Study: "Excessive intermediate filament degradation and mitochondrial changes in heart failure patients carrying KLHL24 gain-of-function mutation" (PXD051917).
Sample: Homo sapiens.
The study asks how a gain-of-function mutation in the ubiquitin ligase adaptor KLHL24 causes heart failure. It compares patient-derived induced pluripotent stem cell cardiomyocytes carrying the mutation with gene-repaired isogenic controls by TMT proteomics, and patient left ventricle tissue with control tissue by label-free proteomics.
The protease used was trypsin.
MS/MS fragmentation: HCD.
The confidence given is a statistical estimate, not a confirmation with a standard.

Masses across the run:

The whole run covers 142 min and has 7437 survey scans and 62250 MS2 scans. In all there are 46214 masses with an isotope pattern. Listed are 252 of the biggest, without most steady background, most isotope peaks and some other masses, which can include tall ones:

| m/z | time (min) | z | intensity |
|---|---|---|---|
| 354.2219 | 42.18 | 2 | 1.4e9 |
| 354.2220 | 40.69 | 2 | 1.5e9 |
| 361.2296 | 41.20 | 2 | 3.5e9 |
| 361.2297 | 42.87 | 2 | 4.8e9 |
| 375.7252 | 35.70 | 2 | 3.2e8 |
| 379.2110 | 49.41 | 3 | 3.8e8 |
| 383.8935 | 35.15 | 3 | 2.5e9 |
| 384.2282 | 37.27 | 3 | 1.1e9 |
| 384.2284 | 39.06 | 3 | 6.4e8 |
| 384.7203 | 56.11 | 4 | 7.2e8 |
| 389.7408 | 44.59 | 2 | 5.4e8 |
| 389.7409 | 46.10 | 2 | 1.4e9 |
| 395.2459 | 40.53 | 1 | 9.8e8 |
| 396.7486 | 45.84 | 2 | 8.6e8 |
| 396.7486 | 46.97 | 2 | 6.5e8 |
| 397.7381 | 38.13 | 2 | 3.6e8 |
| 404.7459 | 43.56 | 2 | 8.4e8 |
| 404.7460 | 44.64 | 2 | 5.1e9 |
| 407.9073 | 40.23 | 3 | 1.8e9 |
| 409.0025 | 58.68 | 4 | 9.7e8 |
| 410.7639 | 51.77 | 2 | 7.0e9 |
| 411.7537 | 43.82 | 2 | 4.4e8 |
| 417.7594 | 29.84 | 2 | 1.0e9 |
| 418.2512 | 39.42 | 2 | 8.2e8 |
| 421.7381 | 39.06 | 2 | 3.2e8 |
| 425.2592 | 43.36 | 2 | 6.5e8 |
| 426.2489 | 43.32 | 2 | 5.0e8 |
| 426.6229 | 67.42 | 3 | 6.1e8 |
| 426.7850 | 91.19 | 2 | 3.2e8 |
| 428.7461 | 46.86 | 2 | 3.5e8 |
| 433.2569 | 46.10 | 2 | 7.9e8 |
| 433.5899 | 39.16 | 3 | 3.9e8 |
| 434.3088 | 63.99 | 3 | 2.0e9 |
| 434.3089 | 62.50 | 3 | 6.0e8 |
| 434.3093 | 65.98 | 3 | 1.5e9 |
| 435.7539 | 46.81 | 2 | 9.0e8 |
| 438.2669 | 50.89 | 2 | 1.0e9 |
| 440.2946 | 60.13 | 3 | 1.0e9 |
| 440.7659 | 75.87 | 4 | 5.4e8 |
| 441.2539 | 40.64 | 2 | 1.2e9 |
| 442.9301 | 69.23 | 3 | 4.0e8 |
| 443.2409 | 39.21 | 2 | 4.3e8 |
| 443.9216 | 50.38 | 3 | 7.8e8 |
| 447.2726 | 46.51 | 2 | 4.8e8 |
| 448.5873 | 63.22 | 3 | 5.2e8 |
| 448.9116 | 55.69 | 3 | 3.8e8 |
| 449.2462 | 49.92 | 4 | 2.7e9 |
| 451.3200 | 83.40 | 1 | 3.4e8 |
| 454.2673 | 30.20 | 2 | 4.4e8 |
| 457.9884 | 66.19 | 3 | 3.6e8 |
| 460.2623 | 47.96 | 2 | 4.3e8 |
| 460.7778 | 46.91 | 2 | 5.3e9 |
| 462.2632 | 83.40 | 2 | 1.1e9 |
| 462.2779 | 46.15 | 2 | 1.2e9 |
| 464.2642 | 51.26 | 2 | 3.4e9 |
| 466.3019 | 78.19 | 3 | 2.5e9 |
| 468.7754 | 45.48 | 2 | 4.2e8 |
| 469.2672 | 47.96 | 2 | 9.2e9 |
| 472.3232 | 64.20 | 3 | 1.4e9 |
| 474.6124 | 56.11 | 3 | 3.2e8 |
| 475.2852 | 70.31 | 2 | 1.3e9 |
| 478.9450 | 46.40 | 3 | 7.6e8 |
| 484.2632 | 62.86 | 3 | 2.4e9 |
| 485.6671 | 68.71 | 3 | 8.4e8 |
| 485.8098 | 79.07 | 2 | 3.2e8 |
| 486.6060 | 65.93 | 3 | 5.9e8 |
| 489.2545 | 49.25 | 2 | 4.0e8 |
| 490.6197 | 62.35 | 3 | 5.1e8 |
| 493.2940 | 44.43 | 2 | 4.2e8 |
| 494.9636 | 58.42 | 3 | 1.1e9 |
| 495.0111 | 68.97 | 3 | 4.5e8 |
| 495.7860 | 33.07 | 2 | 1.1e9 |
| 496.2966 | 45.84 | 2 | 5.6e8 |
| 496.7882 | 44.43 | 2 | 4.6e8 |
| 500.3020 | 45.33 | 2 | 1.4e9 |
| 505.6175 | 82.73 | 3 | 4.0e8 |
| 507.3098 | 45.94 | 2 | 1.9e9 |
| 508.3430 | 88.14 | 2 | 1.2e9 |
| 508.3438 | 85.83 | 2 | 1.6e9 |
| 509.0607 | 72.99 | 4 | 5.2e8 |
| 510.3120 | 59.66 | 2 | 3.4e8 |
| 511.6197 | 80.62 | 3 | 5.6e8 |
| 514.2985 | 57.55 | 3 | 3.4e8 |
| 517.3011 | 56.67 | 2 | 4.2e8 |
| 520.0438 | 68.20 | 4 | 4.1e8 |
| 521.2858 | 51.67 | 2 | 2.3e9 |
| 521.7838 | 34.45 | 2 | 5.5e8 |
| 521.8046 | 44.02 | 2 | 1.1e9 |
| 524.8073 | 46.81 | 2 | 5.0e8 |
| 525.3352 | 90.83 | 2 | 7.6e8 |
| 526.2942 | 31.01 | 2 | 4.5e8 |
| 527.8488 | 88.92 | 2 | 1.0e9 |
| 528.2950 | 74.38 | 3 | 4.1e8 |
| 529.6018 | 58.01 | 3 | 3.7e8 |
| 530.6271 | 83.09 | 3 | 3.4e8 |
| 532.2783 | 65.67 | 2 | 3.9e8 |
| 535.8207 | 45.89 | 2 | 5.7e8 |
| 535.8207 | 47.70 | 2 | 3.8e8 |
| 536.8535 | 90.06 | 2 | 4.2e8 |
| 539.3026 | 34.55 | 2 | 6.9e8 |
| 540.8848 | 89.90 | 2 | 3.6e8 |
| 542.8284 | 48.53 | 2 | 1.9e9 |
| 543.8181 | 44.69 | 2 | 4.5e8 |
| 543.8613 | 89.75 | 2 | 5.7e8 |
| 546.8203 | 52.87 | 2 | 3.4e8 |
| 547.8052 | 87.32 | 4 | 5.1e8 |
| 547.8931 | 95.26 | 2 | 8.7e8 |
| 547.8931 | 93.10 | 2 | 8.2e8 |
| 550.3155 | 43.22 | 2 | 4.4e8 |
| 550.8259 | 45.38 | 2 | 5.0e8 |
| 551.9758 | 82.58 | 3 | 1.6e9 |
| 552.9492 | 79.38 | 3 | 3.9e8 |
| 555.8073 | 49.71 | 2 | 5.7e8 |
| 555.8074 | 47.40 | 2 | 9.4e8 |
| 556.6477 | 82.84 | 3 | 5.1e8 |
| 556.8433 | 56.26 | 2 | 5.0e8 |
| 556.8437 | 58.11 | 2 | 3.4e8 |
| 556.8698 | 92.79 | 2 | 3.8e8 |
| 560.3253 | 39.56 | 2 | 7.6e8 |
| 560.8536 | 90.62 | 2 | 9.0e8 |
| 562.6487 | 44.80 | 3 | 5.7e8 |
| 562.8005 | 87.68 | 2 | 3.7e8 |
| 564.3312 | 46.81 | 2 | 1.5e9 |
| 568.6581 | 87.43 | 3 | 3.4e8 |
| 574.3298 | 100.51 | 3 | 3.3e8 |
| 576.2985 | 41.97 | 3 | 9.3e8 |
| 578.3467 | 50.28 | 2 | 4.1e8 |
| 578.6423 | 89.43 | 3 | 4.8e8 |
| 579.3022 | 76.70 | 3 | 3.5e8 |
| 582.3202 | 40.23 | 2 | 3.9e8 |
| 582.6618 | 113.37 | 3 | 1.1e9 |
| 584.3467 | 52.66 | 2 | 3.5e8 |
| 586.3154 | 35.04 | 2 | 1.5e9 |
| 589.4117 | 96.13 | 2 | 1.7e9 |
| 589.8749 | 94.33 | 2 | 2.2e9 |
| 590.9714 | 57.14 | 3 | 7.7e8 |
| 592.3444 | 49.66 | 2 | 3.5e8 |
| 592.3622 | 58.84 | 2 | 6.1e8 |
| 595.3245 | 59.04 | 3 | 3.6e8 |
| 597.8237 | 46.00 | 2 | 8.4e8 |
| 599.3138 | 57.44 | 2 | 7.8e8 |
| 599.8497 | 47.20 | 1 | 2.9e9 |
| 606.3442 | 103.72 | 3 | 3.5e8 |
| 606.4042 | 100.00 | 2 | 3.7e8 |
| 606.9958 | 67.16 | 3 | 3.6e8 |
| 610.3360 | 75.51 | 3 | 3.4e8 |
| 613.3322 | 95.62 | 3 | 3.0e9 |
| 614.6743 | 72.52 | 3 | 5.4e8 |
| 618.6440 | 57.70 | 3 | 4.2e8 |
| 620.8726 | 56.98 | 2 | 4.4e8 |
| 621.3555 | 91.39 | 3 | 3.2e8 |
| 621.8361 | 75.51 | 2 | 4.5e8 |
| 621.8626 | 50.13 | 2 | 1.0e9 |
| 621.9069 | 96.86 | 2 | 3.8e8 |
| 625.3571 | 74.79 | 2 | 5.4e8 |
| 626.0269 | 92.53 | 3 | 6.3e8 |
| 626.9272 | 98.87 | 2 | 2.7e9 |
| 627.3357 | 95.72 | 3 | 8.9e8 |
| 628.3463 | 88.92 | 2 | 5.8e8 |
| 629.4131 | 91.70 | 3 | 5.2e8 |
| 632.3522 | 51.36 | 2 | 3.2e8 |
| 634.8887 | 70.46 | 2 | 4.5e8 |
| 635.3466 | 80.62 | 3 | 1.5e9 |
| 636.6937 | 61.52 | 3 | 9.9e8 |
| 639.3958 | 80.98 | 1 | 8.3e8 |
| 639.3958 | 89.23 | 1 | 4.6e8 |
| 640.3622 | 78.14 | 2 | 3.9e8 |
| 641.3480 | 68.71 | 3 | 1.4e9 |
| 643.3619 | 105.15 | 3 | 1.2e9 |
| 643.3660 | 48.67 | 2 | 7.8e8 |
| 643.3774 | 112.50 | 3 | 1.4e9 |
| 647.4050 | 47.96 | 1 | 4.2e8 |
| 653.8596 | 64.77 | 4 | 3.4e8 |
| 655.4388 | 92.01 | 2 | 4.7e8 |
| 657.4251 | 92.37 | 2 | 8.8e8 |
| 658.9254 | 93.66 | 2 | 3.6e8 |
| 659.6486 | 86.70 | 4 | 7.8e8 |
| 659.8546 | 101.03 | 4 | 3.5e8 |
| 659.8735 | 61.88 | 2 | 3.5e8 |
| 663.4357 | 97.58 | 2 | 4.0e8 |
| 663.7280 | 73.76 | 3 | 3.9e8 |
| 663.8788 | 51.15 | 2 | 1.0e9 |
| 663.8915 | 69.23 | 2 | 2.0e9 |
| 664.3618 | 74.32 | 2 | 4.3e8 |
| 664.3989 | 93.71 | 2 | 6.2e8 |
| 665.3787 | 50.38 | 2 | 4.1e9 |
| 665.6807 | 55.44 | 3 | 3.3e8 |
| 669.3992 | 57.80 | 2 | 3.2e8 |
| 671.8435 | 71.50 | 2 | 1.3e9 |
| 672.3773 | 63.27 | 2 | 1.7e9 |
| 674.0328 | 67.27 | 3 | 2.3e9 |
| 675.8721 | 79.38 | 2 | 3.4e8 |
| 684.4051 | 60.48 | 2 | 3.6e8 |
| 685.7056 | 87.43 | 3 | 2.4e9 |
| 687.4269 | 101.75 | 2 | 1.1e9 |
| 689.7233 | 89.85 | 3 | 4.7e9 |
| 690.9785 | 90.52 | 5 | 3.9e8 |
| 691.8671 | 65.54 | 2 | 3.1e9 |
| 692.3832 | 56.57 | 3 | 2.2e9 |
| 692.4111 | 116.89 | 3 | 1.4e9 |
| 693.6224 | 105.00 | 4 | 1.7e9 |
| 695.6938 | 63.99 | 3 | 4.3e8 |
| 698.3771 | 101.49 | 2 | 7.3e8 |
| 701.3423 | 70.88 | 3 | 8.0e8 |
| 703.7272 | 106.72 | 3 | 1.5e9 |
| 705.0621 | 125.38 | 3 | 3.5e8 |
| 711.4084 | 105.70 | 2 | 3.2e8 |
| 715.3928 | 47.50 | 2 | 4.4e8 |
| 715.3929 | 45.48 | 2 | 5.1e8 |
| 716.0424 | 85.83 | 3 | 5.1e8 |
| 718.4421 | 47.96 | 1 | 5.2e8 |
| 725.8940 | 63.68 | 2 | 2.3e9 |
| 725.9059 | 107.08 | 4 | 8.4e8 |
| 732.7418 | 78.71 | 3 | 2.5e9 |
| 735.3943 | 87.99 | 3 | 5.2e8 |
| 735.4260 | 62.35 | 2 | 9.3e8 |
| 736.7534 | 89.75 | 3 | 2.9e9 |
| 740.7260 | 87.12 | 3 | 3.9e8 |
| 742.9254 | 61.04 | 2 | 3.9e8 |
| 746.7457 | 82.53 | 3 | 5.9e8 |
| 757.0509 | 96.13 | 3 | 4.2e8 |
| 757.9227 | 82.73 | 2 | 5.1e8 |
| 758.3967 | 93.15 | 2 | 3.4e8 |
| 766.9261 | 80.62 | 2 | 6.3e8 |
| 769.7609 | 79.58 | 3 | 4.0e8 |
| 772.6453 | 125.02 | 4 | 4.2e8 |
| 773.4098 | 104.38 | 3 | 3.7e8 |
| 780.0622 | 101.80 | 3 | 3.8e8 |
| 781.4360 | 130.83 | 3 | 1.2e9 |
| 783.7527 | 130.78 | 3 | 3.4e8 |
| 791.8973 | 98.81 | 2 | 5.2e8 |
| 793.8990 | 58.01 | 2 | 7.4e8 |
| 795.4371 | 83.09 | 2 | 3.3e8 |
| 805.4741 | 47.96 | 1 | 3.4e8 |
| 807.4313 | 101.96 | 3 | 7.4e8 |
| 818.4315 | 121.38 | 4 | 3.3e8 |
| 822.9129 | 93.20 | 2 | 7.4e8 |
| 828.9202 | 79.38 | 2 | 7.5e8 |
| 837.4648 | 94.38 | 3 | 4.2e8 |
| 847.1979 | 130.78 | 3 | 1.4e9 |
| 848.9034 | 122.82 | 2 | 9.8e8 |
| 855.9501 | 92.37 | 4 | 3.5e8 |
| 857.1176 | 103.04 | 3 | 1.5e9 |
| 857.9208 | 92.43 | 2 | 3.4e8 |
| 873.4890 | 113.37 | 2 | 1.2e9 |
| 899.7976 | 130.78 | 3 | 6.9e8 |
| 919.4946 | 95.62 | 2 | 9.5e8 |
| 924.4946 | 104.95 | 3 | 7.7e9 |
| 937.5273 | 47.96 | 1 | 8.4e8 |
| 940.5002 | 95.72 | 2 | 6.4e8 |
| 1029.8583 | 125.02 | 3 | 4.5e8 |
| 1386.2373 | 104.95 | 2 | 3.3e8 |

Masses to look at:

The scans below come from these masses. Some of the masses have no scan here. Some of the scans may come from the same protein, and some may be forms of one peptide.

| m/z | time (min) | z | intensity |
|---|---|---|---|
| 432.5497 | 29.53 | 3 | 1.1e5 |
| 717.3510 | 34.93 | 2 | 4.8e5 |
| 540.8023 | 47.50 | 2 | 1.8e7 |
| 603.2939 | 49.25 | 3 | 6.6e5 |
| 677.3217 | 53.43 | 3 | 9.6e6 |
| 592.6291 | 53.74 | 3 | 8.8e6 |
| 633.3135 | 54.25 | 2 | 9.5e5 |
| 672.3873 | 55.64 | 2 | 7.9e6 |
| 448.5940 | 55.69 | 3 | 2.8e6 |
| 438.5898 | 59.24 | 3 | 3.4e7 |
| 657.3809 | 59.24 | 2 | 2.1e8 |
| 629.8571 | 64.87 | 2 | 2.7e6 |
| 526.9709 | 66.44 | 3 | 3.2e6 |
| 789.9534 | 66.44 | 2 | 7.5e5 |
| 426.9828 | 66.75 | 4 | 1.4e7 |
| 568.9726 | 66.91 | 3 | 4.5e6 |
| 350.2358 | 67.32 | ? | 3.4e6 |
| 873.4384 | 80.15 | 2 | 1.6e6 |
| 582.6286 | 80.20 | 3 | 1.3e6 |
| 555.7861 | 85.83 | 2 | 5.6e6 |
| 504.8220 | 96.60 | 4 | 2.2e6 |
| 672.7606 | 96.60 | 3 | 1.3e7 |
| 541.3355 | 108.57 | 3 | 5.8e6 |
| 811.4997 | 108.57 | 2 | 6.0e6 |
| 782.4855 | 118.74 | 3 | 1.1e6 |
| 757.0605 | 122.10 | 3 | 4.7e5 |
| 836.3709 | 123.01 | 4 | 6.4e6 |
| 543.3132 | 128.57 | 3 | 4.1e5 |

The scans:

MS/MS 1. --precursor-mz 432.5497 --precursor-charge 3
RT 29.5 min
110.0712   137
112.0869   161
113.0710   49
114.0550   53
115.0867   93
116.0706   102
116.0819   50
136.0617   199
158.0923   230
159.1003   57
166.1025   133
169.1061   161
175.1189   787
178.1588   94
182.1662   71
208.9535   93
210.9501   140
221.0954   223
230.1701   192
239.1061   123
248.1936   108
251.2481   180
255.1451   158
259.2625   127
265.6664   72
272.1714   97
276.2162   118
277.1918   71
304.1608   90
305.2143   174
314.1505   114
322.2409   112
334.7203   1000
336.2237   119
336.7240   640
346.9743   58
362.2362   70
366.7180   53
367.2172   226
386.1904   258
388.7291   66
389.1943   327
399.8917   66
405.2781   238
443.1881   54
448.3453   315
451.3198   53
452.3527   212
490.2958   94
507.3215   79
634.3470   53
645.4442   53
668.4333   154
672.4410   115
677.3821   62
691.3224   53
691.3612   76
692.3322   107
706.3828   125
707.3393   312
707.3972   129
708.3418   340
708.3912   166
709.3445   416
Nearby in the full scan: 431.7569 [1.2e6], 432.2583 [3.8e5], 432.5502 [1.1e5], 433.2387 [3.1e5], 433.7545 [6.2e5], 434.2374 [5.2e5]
Putative peptide: not identified

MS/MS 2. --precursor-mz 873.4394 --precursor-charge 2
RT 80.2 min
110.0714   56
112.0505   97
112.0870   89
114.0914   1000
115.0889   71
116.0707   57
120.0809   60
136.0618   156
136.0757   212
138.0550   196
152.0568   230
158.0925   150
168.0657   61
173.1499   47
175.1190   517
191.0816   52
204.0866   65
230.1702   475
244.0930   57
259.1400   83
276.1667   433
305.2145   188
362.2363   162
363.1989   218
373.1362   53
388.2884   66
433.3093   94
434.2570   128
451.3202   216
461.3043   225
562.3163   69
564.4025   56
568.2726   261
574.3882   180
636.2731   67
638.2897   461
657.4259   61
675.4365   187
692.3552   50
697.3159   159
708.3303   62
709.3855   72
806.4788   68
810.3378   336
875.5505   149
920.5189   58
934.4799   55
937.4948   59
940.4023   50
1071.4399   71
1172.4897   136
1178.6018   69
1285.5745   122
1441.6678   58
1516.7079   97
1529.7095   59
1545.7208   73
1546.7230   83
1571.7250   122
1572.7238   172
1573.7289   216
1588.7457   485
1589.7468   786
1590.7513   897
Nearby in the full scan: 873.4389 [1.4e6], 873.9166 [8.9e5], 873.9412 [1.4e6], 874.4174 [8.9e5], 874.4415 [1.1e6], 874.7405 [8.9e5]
Putative peptide: (+304.21)-GVITMNEEYETR
Estimated confidence: 0.99
Source protein: Phosphatidylglycerophosphatase and protein-tyrosine phosphatase 1 (PTPMT1, Q8WUK0)
Peaks accounted for:
175.1190 → y1
276.1667 → y2
568.2726 → y4
697.3159 → y5
940.4023 → y7
1071.4399 → y8
1172.4897 → y9
1285.5745 → y10
362.2363 → b1
461.3043 → b2
574.3882 → b3
675.4365 → b4
806.4788 → b5
920.5189 → b6
1178.6018 → b8
158.0925 → y1-17
259.1400 → y2-17
657.4259 → b4-18
433.3093 → a2
373.1362 → NEE internal
112.0870 → Imm-R-17
136.0757 → Imm-Y
305.2145 → whole tag

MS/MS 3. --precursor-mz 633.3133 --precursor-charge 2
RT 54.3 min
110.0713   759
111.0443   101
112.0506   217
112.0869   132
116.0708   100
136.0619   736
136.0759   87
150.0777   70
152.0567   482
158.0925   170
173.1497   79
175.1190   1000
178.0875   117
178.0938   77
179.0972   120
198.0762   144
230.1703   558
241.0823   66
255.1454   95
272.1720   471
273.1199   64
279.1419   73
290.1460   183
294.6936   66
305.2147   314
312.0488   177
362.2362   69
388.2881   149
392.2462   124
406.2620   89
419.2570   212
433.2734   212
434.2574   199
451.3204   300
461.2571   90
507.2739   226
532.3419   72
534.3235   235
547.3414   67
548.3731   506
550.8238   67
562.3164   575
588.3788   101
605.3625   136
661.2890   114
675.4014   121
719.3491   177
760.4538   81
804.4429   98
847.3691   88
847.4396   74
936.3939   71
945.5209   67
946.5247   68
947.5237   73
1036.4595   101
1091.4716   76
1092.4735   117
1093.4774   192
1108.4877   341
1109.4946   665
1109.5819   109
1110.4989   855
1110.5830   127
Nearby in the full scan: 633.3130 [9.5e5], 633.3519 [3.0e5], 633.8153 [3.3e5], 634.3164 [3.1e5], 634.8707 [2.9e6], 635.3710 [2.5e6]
Putative peptide: (+304.21)-NWGGQEDR
Estimated confidence: 0.90
Source protein: Pre-B-cell leukemia transcription factor-interacting protein 1 (PBXIP1, Q96AQ6)
Peaks accounted for:
175.1190 → y1
290.1460 → y2
661.2890 → y6
847.3691 → y7
419.2570 → b1
847.4396 → b5
158.0925 → y1-17
273.1199 → y2-17
112.0869 → Imm-R-17
305.2147 → whole tag

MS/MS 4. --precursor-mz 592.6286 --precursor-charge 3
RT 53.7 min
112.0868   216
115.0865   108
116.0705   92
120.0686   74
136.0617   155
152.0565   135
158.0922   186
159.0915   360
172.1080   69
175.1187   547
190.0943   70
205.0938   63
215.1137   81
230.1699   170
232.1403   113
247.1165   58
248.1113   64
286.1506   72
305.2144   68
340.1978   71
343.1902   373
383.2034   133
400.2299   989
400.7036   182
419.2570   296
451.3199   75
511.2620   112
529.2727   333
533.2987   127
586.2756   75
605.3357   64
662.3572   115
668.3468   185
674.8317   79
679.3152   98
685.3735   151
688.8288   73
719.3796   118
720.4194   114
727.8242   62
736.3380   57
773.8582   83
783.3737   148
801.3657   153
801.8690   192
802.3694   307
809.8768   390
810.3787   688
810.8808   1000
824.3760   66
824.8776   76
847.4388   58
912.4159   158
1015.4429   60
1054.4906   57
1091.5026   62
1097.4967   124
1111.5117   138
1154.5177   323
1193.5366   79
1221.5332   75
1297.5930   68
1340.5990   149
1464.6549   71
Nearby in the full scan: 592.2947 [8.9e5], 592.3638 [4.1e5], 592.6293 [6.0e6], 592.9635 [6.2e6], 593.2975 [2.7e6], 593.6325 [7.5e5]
Against scan 3, this peptide measures about 510.25 Da heavier. Recurring here: scan 3's b1, b5 and y1.
Putative peptide: (+304.21)-NWGGQEDREPAGR
Estimated confidence: 0.99
Source protein: Pre-B-cell leukemia transcription factor-interacting protein 1 (PBXIP1, Q96AQ6)
Peaks accounted for:
175.1187 → y1
232.1403 → y2
400.2299 → y4
529.2727 → y5
685.3735 → y6
343.1902 → y6^2
400.7036 → y7^2
586.2756 → y11^2
679.3152 → y12^2
419.2570 → b1
605.3357 → b2
662.3572 → b3
719.3796 → b4
847.4388 → b5
1091.5026 → b7
688.8288 → b9^2
158.0922 → y1-17
215.1137 → y2-17
286.1506 → y3-17
383.2034 → y4-17
511.2620 → y5-18
668.3468 → y6-17
783.3737 → y7-17
912.4159 → y8-17
1097.4967 → y10-17
1154.5177 → y11-17
1340.5990 → y12-17
112.0868 → Imm-R-17
159.0915 → Imm-W
305.2144 → whole tag

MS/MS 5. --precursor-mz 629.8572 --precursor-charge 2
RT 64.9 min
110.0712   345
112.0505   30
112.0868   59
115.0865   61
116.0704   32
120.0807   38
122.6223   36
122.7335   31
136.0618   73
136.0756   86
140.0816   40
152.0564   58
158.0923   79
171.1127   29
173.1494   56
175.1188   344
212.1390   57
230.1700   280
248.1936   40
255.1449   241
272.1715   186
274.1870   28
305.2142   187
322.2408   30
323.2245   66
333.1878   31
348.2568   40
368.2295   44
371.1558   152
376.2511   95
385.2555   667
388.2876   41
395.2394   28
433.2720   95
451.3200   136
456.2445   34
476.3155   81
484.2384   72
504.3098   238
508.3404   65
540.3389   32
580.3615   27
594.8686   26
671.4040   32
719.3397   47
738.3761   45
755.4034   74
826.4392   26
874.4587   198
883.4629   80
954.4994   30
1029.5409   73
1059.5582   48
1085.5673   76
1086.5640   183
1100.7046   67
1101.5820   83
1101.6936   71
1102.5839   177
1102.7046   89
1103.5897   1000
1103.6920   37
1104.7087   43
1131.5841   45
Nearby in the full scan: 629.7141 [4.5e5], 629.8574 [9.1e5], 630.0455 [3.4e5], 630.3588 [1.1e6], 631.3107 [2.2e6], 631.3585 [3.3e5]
Putative peptide: (+304.21)-AGAPTGDLPR
Estimated confidence: 0.99
Source protein: Proteasome subunit beta type-9 (PSMB9, P28065)
Peaks accounted for:
175.1188 → y1
272.1715 → y2
385.2555 → y3
755.4034 → y7
826.4392 → y8
883.4629 → y9
376.2511 → b1
433.2720 → b2
504.3098 → b3
874.4587 → b7
158.0923 → y1-17
255.1449 → y2-17
368.2295 → y3-17
738.3761 → y7-17
348.2568 → a1
476.3155 → a3
371.1558 → PTGD internal
484.2384 → PTGDL internal
112.0868 → Imm-R-17
305.2142 → whole tag

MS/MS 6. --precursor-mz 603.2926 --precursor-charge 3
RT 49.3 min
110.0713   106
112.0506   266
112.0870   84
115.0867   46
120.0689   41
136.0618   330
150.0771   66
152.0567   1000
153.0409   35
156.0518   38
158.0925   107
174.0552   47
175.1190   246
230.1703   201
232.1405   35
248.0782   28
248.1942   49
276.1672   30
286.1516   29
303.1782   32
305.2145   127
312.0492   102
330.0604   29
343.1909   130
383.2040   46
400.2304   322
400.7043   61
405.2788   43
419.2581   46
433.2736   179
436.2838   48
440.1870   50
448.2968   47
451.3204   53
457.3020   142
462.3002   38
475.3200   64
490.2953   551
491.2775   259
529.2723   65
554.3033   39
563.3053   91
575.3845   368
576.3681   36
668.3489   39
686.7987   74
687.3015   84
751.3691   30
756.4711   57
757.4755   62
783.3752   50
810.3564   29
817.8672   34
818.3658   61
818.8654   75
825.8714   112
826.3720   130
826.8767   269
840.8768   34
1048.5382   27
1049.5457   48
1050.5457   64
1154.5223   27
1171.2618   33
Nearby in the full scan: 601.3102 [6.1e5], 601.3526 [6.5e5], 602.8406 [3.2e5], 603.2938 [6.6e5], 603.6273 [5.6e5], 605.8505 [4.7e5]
Against scan 4, this peptide measures about 31.99 Da heavier. The peaks in common include scan 4's b1, y1, y2, y4, y5, y6^2 and y7^2. Moved by the same mass: scan 4's b4 to 751.3691.
Putative peptide: (+304.21)-NW(+31.99)GGQEDREPAGR
Estimated confidence: 0.90
Source protein: Pre-B-cell leukemia transcription factor-interacting protein 1 (PBXIP1, Q96AQ6)
Peaks accounted for:
175.1190 → y1
232.1405 → y2
303.1782 → y3
400.2304 → y4
529.2723 → y5
343.1909 → y6^2
400.7043 → y7^2
419.2581 → b1
751.3691 → b4
158.0925 → y1-17
286.1516 → y3-17
383.2040 → y4-17
668.3489 → y6-17
783.3752 → y7-17
1154.5223 → y11-17
686.7987 → y12-17^2
112.0870 → Imm-R-17
305.2145 → whole tag
687.3015 → y12-17^2 isotope

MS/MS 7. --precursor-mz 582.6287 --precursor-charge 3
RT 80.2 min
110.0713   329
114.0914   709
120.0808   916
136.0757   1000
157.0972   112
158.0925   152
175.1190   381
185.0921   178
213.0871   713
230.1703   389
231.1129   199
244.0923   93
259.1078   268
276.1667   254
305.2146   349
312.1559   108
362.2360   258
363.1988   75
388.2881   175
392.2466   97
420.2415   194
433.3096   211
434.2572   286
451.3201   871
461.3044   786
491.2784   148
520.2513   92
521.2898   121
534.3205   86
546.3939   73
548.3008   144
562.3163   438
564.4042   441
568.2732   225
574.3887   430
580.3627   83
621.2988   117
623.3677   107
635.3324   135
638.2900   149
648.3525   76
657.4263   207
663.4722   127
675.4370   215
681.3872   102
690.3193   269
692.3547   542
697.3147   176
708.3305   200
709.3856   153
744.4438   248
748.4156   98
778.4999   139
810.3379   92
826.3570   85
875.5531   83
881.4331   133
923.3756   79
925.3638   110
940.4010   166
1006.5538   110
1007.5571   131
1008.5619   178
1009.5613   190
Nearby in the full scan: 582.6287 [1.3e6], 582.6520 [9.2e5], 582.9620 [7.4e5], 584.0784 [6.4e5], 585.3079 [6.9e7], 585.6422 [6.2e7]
The same neutral mass as scan 2, in a different charge state and at about the same time. Shared peaks include that scan's b2, b3, b4, y1, y2, y4, y5 and y7.
Putative peptide: (+304.21)-GVITMNEEYETR
Estimated confidence: 0.99
Source protein: Phosphatidylglycerophosphatase and protein-tyrosine phosphatase 1 (PTPMT1, Q8WUK0)
Peaks accounted for:
175.1190 → y1
276.1667 → y2
568.2732 → y4
697.3147 → y5
826.3570 → y6
940.4010 → y7
362.2360 → b1
461.3044 → b2
574.3887 → b3
675.4370 → b4
158.0925 → y1-17
923.3756 → y7-17
657.4263 → b4-18
433.3096 → a2
546.3939 → a3
136.0757 → Imm-Y
305.2146 → whole tag

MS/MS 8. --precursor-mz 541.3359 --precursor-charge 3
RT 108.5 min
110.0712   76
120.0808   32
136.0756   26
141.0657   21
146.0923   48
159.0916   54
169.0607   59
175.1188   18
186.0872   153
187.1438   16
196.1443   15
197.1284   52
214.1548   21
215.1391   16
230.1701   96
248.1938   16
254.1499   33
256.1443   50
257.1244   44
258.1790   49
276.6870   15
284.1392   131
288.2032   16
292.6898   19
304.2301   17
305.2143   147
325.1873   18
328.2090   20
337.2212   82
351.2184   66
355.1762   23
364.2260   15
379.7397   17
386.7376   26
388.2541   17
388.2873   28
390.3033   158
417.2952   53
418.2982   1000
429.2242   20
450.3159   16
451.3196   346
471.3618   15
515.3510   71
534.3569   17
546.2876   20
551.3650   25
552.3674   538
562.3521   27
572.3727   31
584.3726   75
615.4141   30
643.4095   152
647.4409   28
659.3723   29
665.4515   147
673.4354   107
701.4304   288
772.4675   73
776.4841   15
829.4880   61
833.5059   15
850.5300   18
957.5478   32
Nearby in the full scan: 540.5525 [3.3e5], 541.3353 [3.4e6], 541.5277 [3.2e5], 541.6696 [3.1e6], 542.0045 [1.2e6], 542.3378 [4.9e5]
Putative peptide: (+304.21)-LPWAGQLTK(+304.21)
Estimated confidence: 0.99
Source protein: Pre-B-cell leukemia transcription factor-interacting protein 1 (PBXIP1, Q96AQ6)
Peaks accounted for:
451.3196 → y1
552.3674 → y2
276.6870 → y2^2
665.4515 → y3
850.5300 → y5
418.2982 → b1
515.3510 → b2
701.4304 → b3
772.4675 → b4
829.4880 → b5
957.5478 → b6
534.3569 → y2-18
647.4409 → y3-18
776.4841 → y4-17
388.2541 → y4-18^2
833.5059 → y5-17
390.3033 → a1
673.4354 → a3
186.0872 → GQ internal
187.1438 → LT-28 internal
197.1284 → LT-18 internal
215.1391 → LT internal
256.1443 → PW-28 internal
257.1244 → AGQ internal
284.1392 → PW internal
355.1762 → PWA internal
159.0916 → Imm-W
305.2143 → whole tag

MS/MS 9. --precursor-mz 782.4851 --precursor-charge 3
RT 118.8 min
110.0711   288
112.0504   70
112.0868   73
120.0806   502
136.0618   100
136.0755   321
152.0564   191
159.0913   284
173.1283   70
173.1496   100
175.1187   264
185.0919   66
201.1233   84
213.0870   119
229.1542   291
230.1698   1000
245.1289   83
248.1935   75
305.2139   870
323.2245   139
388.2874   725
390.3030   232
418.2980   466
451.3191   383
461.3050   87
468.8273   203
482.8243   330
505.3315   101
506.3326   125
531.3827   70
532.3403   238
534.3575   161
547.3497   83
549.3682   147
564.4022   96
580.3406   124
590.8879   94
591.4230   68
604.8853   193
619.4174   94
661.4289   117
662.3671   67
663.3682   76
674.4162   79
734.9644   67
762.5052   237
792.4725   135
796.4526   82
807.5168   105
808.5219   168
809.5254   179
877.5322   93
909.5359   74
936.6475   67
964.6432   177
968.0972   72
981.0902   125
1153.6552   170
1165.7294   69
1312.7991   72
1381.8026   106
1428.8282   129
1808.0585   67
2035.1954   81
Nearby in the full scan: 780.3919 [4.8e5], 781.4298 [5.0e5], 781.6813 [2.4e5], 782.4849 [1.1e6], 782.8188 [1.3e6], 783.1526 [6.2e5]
Putative peptide: (+304.21)-LNK(+304.21)PFLFDTK(+304.21)PL
Estimated confidence: 0.99
Source protein: Calnexin (CANX, P27824)
Peaks accounted for:
229.1542 → y2
762.5052 → y4
877.5322 → y5
1381.8026 → y9
418.2980 → b1
532.3403 → b2
964.6432 → b3
482.8243 → b3^2
604.8853 → b5^2
661.4289 → b6^2
734.9644 → b7^2
792.4725 → b8^2
390.3030 → a1
936.6475 → a3
796.4526 → FDTK(+304.21) internal
120.0806 → Imm-F
305.2139 → whole tag

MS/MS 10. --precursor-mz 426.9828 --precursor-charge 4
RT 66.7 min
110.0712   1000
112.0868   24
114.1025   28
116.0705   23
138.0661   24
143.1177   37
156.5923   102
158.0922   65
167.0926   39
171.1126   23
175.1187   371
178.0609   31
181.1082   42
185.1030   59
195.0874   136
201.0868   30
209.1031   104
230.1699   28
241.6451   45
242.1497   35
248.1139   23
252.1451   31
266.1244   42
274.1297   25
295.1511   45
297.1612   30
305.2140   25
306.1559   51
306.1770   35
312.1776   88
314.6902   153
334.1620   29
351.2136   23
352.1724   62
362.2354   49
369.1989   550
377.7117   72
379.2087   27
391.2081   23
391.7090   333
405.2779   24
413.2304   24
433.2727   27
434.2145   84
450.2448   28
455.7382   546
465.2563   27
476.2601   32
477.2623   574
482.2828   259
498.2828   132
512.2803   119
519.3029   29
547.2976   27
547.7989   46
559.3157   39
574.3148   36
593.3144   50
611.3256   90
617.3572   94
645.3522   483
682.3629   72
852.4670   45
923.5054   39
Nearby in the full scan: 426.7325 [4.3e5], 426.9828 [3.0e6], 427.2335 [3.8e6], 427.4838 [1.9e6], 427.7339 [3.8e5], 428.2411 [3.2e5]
Putative peptide: (+304.21)-GDPAHAGLAELGHR
Estimated confidence: 0.99
Source protein: Pre-B-cell leukemia transcription factor-interacting protein 1 (PBXIP1, Q96AQ6)
Peaks accounted for:
175.1187 → y1
312.1776 → y2
156.5923 → y2^2
369.1989 → y3
185.1030 → y3^2
482.2828 → y4
241.6451 → y4^2
611.3256 → y5
682.3629 → y6
852.4670 → y8
923.5054 → y9
362.2354 → b1
477.2623 → b2
574.3148 → b3
645.3522 → b4
391.7090 → b5^2
455.7382 → b7^2
512.2803 → b8^2
547.7989 → b9^2
158.0922 → y1-17
295.1511 → y2-17
352.1724 → y3-17
465.2563 → y4-17
593.3144 → y5-18
297.1612 → y5-18^2
617.3572 → a4
143.1177 → GL-28 internal
167.0926 → GH-28 internal
171.1126 → GL internal
181.1082 → AH-28 internal
195.0874 → GH internal
201.0868 → AE internal
209.1031 → AH internal
242.1497 → AGL internal
266.1244 → HAG internal
306.1559 → PAH internal
379.2087 → HAGL internal
434.2145 → PAHAG internal
547.2976 → PAHAGL internal
110.0712 → Imm-H
112.0868 → Imm-R-17
305.2140 → whole tag

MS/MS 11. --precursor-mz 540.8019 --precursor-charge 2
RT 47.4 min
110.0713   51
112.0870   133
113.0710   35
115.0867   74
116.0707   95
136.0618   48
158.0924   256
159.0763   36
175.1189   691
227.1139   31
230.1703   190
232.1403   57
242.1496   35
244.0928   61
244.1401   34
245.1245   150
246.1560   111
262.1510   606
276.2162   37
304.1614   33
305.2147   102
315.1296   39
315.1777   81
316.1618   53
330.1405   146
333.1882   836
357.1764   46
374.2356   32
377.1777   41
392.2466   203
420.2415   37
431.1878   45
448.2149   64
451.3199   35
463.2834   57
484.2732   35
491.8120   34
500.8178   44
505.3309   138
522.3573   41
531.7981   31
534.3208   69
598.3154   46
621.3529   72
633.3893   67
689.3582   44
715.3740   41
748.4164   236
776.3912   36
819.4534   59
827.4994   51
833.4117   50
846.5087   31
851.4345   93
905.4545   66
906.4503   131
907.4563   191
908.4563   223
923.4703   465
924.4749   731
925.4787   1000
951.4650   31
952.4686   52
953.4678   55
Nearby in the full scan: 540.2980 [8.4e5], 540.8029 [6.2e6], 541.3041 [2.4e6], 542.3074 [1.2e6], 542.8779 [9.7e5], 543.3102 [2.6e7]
Putative peptide: (+304.21)-SLQDASR
Estimated confidence: 0.99
Source protein: Pre-B-cell leukemia transcription factor-interacting protein 1 (PBXIP1, Q96AQ6)
Peaks accounted for:
175.1189 → y1
262.1510 → y2
333.1882 → y3
448.2149 → y4
689.3582 → y6
392.2466 → b1
505.3309 → b2
633.3893 → b3
748.4164 → b4
819.4534 → b5
158.0924 → y1-17
244.1401 → y2-18
245.1245 → y2-17
315.1777 → y3-18
316.1618 → y3-17
431.1878 → y4-17
531.7981 → p-18^2
159.0763 → AS internal
242.1496 → LQ internal
244.0928 → QD internal
315.1296 → QDA internal
357.1764 → LQD internal
112.0870 → Imm-R-17
305.2147 → whole tag

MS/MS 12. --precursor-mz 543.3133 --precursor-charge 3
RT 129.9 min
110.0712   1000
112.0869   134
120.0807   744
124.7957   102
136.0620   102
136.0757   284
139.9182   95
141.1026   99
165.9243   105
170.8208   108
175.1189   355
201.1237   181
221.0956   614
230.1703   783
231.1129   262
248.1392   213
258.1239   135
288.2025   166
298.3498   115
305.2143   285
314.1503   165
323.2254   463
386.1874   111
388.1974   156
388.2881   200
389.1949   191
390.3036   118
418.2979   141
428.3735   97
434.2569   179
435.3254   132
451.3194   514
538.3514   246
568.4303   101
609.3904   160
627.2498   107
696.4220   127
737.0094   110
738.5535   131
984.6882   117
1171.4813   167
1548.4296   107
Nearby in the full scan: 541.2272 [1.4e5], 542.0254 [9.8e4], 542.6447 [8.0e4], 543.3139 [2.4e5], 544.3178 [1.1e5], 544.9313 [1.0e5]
Putative peptide: no confident match

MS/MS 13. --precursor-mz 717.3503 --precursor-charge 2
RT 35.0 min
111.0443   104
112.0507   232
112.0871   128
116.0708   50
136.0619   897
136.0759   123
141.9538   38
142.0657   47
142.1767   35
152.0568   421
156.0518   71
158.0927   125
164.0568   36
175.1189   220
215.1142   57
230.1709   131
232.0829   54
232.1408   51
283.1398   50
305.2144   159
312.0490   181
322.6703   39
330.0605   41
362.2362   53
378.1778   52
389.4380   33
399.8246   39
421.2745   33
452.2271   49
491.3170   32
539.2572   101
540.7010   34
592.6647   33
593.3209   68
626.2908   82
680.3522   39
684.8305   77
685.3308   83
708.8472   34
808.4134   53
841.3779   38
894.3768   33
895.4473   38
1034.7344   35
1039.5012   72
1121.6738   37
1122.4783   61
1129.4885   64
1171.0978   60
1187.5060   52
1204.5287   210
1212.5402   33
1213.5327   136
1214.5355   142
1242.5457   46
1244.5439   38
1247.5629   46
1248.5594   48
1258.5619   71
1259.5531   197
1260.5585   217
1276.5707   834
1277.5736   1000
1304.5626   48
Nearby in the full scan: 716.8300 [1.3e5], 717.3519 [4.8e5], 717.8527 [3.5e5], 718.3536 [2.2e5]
Putative peptide: (+304.21)-GSGSSQSSGYGR
Estimated confidence: 0.99
Source protein: Hornerin (HRNR, Q86YZ3)
Peaks accounted for:
175.1189 → y1
232.1408 → y2
452.2271 → y4
539.2572 → y5
626.2908 → y6
841.3779 → y8
362.2362 → b1
593.3209 → b4
680.3522 → b5
808.4134 → b6
895.4473 → b7
1039.5012 → b9
158.0927 → y1-17
215.1142 → y2-17
378.1778 → y3-17
1242.5457 → b11-17
421.2745 → a2
708.8472 → p-17^2
112.0871 → Imm-R-17
136.0759 → Imm-Y
305.2144 → whole tag

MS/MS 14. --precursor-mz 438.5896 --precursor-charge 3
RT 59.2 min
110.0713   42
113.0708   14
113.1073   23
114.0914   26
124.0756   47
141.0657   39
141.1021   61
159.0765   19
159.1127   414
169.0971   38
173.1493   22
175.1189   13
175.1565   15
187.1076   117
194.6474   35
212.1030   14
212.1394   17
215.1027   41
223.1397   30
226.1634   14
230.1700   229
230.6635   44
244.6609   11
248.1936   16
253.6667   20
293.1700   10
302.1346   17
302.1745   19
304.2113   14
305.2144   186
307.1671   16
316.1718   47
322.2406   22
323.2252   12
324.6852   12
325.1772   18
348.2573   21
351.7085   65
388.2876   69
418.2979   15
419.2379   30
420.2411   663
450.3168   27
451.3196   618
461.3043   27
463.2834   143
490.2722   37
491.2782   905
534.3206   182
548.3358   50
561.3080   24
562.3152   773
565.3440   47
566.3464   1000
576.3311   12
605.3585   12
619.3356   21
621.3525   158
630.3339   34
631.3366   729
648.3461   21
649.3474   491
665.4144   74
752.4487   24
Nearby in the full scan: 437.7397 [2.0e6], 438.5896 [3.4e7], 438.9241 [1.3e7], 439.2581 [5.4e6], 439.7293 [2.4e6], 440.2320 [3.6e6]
Putative peptide: (+304.21)-DAASVDK(+304.21)
Estimated confidence: 0.99
Source protein: Heterogeneous nuclear ribonucleoprotein D-like (HNRNPDL, O14979)
Peaks accounted for:
451.3196 → y1
226.1634 → y1^2
566.3464 → y2
665.4144 → y3
752.4487 → y4
420.2411 → b1
491.2782 → b2
562.3152 → b3
649.3474 → b4
548.3358 → y2-18
631.3366 → b4-18
463.2834 → a2
534.3206 → a3
621.3525 → a4
141.0657 → AS-18 internal
159.0765 → AS internal
159.1127 → SV-28 internal
169.0971 → SV-18 internal
187.1076 → SV internal
215.1027 → VD internal
302.1346 → SVD internal
305.2144 → whole tag

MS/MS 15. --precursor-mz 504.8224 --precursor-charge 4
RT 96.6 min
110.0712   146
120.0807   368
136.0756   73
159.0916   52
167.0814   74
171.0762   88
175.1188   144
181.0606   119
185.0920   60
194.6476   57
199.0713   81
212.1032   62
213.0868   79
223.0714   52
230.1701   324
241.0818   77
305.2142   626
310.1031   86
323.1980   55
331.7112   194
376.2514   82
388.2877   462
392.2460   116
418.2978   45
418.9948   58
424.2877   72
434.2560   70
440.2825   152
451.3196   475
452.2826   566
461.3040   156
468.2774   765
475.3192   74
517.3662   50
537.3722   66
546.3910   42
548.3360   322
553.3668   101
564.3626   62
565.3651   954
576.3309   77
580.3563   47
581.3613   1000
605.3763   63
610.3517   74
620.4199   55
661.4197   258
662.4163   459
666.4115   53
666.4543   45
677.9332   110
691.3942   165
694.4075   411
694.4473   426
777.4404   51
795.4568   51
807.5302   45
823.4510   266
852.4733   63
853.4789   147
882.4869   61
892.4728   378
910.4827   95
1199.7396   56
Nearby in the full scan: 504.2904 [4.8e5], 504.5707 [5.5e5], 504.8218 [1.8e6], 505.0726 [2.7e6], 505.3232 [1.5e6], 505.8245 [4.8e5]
Putative peptide: (+304.21)-YLILK(+304.21)DPNK(+304.21)
Estimated confidence: 0.99
Source protein: Eukaryotic translation initiation factor 3 subunit D (EIF3D, O15371)
Peaks accounted for:
451.3196 → y1
565.3651 → y2
662.4163 → y3
331.7112 → y3^2
777.4404 → y4
605.3763 → y5^2
468.2774 → b1
581.3613 → b2
694.4473 → b3
807.5302 → b4
620.4199 → b5^2
677.9332 → b6^2
548.3360 → y2-17
323.1980 → y3-17^2
440.2825 → a1
553.3668 → a2
666.4543 → a3
185.0920 → DP-28 internal
212.1032 → PN internal
213.0868 → DP internal
546.3910 → LK(+304.21) internal
661.4197 → LK(+304.21)D internal
136.0756 → Imm-Y
305.2142 → whole tag

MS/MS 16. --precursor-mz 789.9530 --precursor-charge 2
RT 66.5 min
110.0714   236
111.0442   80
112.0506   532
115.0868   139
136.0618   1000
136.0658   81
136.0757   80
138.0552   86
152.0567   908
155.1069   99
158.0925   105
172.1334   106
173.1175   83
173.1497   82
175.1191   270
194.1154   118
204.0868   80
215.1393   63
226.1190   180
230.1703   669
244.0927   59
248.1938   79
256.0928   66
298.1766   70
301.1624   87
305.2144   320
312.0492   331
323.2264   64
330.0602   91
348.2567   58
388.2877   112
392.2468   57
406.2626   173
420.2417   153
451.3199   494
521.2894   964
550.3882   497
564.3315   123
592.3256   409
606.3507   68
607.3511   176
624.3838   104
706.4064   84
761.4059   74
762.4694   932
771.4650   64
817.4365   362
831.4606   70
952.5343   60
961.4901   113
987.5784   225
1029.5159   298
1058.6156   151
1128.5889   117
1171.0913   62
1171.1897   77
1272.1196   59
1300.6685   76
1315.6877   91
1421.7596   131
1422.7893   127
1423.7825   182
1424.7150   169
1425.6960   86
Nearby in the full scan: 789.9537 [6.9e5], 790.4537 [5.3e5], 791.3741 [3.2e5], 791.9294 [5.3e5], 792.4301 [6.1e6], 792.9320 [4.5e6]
Putative peptide: (+304.21)-TDAPQPDVK(+304.21)
Estimated confidence: 0.99
Source protein: Calnexin (CANX, P27824)
Peaks accounted for:
451.3199 → y1
550.3882 → y2
762.4694 → y4
987.5784 → y6
1058.6156 → y7
406.2626 → b1
521.2894 → b2
592.3256 → b3
817.4365 → b5
1029.5159 → b7
1128.5889 → b8
564.3315 → a3
305.2144 → whole tag

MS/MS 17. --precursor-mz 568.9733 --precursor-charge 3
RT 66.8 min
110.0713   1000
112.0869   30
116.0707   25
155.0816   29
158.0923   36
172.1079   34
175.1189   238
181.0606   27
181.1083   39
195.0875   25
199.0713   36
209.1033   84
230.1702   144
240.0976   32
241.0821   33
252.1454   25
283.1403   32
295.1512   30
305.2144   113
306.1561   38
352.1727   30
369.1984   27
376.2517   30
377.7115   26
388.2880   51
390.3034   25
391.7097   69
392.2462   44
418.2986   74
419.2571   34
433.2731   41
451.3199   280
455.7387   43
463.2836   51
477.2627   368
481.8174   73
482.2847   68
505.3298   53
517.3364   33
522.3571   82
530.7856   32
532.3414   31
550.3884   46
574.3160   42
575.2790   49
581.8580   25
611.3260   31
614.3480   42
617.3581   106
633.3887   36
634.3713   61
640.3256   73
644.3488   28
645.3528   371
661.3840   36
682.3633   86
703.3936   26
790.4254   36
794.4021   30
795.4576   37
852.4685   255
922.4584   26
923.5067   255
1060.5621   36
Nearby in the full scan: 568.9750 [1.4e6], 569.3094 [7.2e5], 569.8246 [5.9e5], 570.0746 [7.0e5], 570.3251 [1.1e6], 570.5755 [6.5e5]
Same neutral mass as scan 10, in a different charge state and at about the same time. Shared peaks include that scan's b7^2, y1, y3, y4, y5, y6, y8 and y9.
Putative peptide: (+304.21)-GDPAHAGLAELGHR
Estimated confidence: 0.99
Source protein: Pre-B-cell leukemia transcription factor-interacting protein 1 (PBXIP1, Q96AQ6)
Peaks accounted for:
175.1189 → y1
369.1984 → y3
482.2847 → y4
611.3260 → y5
682.3633 → y6
852.4685 → y8
923.5067 → y9
1060.5621 → y10
530.7856 → y10^2
477.2627 → b2
574.3160 → b3
645.3528 → b4
391.7097 → b5^2
455.7387 → b7^2
158.0923 → y1-17
295.1512 → y2-17
352.1727 → y3-17
617.3581 → a4
181.1083 → AH-28 internal
195.0875 → GH internal
209.1033 → AH internal
306.1561 → PAH internal
110.0713 → Imm-H
112.0869 → Imm-R-17
305.2144 → whole tag

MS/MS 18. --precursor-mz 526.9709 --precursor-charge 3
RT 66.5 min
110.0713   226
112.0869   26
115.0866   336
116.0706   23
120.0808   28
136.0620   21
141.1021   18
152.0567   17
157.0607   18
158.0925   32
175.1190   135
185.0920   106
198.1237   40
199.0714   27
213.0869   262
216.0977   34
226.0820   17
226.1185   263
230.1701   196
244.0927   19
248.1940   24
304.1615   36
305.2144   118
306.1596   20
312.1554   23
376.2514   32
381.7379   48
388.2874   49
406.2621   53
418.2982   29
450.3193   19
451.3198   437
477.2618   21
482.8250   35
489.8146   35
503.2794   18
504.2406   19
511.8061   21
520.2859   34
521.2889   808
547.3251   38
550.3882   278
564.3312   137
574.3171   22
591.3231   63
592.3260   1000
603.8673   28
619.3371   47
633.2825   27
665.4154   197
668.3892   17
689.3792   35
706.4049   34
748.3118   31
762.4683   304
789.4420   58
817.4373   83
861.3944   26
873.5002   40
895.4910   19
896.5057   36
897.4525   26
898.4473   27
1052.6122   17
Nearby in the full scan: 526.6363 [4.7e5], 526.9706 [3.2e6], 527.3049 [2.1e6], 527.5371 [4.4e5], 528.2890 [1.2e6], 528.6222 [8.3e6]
The same neutral mass as scan 16, in a different charge state and at about the same time. Shared peaks include scan 16's b1, b2, b3, b5, y1, y2 and y4.
Putative peptide: (+304.21)-TDAPQPDVK(+304.21)
Estimated confidence: 0.99
Source protein: Calnexin (CANX, P27824)
Peaks accounted for:
451.3198 → y1
550.3882 → y2
665.4154 → y3
762.4683 → y4
381.7379 → y4^2
406.2621 → b1
521.2889 → b2
592.3260 → b3
689.3792 → b4
817.4373 → b5
873.5002 → y5-17
503.2794 → b2-18
574.3171 → b3-18
564.3312 → a3
789.4420 → a5
185.0920 → PD-28 internal
198.1237 → PQ-28 internal
213.0869 → PD internal
226.1185 → PQ internal
312.1554 → PDV internal
305.2144 → whole tag

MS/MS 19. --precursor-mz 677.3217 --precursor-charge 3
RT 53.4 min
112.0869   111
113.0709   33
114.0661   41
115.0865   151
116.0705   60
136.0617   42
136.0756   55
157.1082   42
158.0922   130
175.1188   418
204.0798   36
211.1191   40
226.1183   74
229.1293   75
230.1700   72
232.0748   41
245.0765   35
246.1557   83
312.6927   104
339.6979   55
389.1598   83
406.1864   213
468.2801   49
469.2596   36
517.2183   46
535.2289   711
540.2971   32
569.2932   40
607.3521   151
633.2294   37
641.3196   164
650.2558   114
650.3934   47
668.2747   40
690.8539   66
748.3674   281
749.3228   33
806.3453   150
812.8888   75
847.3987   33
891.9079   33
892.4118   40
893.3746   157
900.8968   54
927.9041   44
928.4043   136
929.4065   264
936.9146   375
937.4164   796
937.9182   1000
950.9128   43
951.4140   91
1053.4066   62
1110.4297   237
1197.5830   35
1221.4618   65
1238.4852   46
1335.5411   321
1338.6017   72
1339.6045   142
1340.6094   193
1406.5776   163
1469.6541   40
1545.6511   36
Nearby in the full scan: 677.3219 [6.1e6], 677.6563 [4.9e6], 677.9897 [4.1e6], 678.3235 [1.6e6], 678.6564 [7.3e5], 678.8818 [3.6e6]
Putative peptide: (+304.21)-YRAPQGC(+57.02)SGVDEC(+57.02)AR
Estimated confidence: 0.99
Source protein: Pre-B-cell leukemia transcription factor-interacting protein 1 (PBXIP1, Q96AQ6)
Peaks accounted for:
175.1188 → y1
246.1557 → y2
406.1864 → y3
535.2289 → y4
650.2558 → y5
749.3228 → y6
806.3453 → y7
893.3746 → y8
1053.4066 → y9
1110.4297 → y10
1238.4852 → y11
1335.5411 → y12
668.2747 → y12^2
1406.5776 → y13
468.2801 → b1
312.6927 → b2^2
569.2932 → b7^2
641.3196 → b9^2
690.8539 → b10^2
748.3674 → b11^2
812.8888 → b12^2
157.1082 → y1-18
158.0922 → y1-17
229.1293 → y2-17
389.1598 → y3-17
517.2183 → y4-18
633.2294 → y5-17
1221.4618 → y11-17
1545.6511 → y14-17
607.3521 → b2-17
339.6979 → b3-17^2
204.0798 → C(+57.02)A-28 internal
226.1183 → PQ internal
232.0748 → C(+57.02)A internal
245.0765 → DE internal
112.0869 → Imm-R-17
136.0756 → Imm-Y

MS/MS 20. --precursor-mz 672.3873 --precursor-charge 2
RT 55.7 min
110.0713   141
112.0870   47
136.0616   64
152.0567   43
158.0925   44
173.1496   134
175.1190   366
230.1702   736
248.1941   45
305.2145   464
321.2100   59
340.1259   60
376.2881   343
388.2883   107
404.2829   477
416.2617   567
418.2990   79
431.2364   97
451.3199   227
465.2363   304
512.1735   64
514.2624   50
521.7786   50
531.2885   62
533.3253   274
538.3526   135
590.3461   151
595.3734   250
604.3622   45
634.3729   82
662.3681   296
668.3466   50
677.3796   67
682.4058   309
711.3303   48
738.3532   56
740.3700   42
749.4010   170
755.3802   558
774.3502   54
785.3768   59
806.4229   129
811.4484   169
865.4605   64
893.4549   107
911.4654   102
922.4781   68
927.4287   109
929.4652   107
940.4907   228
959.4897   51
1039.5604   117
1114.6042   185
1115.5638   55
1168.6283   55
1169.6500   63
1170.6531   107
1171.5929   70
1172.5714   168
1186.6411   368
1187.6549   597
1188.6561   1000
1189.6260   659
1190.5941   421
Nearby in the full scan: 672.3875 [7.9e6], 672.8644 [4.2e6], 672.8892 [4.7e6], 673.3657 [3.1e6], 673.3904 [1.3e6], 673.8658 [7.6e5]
Putative peptide: (+304.21)-VEESGSK(+304.21)
Estimated confidence: 0.99
Source protein: Pre-B-cell leukemia transcription factor-interacting protein 1 (PBXIP1, Q96AQ6)
Peaks accounted for:
451.3199 → y1
538.3526 → y2
595.3734 → y3
682.4058 → y4
811.4484 → y5
940.4907 → y6
404.2829 → b1
533.3253 → b2
662.3681 → b3
749.4010 → b4
806.4229 → b5
893.4549 → b6
922.4781 → y6-18
376.2881 → a1
634.3729 → a3
865.4605 → a6
305.2145 → whole tag

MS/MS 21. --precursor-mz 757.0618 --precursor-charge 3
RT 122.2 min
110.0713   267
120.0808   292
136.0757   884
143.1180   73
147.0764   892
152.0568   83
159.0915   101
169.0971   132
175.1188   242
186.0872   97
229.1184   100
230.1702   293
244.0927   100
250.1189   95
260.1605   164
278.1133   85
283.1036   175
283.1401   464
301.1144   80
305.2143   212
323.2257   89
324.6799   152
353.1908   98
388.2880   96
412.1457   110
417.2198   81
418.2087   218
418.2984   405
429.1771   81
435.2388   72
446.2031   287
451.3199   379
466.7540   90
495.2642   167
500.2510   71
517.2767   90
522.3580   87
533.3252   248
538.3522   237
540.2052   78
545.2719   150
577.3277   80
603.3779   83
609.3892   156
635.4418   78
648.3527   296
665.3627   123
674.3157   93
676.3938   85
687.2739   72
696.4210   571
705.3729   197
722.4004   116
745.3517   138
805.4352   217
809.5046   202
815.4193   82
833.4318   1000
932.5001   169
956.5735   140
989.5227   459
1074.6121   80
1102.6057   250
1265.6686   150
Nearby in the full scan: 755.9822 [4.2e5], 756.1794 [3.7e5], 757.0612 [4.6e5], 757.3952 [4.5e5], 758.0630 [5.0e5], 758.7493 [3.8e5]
Putative peptide: (+304.21)-LDN(+0.98)GQVGLYPANYVEAIQ
Estimated confidence: 0.99
Source protein: Protein kinase C and casein kinase substrate in neurons protein 2 (PACSIN2, Q9UNF0)
Peaks accounted for:
147.0764 → y1
260.1605 → y2
418.2984 → b1
533.3252 → b2
648.3527 → b3
705.3729 → b4
833.4318 → b5
932.5001 → b6
989.5227 → b7
1102.6057 → b8
1265.6686 → b9
815.4193 → b5-18
805.4352 → a5
1074.6121 → a8
169.0971 → PA internal
186.0872 → GQ internal
229.1184 → VE internal
250.1189 → NY-28 internal
278.1133 → NY internal
283.1401 → PAN internal
301.1144 → N(+0.98)GQ internal
446.2031 → YPAN internal
545.2719 → PANYV internal
674.3157 → PANYVE internal
136.0757 → Imm-Y
305.2143 → whole tag

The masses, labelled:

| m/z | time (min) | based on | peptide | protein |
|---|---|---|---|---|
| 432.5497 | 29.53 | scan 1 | unlabelled | - |
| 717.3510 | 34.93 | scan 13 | (+304.21)-GSGSSQSSGYGR | HRNR |
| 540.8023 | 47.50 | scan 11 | (+304.21)-SLQDASR | PBXIP1 |
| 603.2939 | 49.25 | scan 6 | (+304.21)-NW(+31.99)GGQEDREPAGR | PBXIP1 |
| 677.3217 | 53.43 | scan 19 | (+304.21)-YRAPQGC(+57.02)SGVDEC(+57.02)AR | PBXIP1 |
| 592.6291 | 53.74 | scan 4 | (+304.21)-NWGGQEDREPAGR | PBXIP1 |
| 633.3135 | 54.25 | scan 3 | (+304.21)-NWGGQEDR | PBXIP1 |
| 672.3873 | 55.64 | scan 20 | (+304.21)-VEESGSK(+304.21) | PBXIP1 |
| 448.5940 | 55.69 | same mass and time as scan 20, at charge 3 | (+304.21)-VEESGSK(+304.21) | PBXIP1 |
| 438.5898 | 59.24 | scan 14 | (+304.21)-DAASVDK(+304.21) | HNRNPDL |
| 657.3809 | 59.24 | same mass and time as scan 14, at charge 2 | (+304.21)-DAASVDK(+304.21) | HNRNPDL |
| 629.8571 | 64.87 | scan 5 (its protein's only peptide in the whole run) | (+304.21)-AGAPTGDLPR | PSMB9 (rests on one peptide) |
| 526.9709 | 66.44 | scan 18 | (+304.21)-TDAPQPDVK(+304.21) | CANX |
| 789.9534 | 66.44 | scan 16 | (+304.21)-TDAPQPDVK(+304.21) | CANX |
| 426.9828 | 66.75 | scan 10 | (+304.21)-GDPAHAGLAELGHR | PBXIP1 |
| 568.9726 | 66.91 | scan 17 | (+304.21)-GDPAHAGLAELGHR | PBXIP1 |
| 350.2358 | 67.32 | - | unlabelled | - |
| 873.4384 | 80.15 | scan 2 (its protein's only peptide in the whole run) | (+304.21)-GVITMNEEYETR | PTPMT1 (rests on one peptide) |
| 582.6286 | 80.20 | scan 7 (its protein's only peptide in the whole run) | (+304.21)-GVITMNEEYETR | PTPMT1 (rests on one peptide) |
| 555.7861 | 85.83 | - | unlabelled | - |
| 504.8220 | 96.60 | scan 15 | (+304.21)-YLILK(+304.21)DPNK(+304.21) | EIF3D |
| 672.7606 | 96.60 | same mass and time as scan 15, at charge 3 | (+304.21)-YLILK(+304.21)DPNK(+304.21) | EIF3D |
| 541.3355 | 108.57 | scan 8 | (+304.21)-LPWAGQLTK(+304.21) | PBXIP1 |
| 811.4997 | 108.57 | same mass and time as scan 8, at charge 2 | (+304.21)-LPWAGQLTK(+304.21) | PBXIP1 |
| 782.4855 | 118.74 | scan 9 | (+304.21)-LNK(+304.21)PFLFDTK(+304.21)PL | CANX |
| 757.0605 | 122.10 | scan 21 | (+304.21)-LDN(+0.98)GQVGLYPANYVEAIQ | PACSIN2 |
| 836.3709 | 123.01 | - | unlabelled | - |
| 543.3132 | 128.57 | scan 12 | unlabelled | - |

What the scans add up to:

- Scans 3, 4, 6, 8, 10, 11, 17, 19 and 20: 7 peptides of Pre-B-cell leukemia transcription factor-interacting protein 1 (PBXIP1, Q96AQ6). These scans cover residues 415-435, 504-516, 524-530, 582-596 and 626-634 of its 731 residues.
- Scans 9, 16 and 18: 2 peptides of Calnexin (CANX, P27824). These scans cover residues 135-146 and 517-525 of its 592 residues.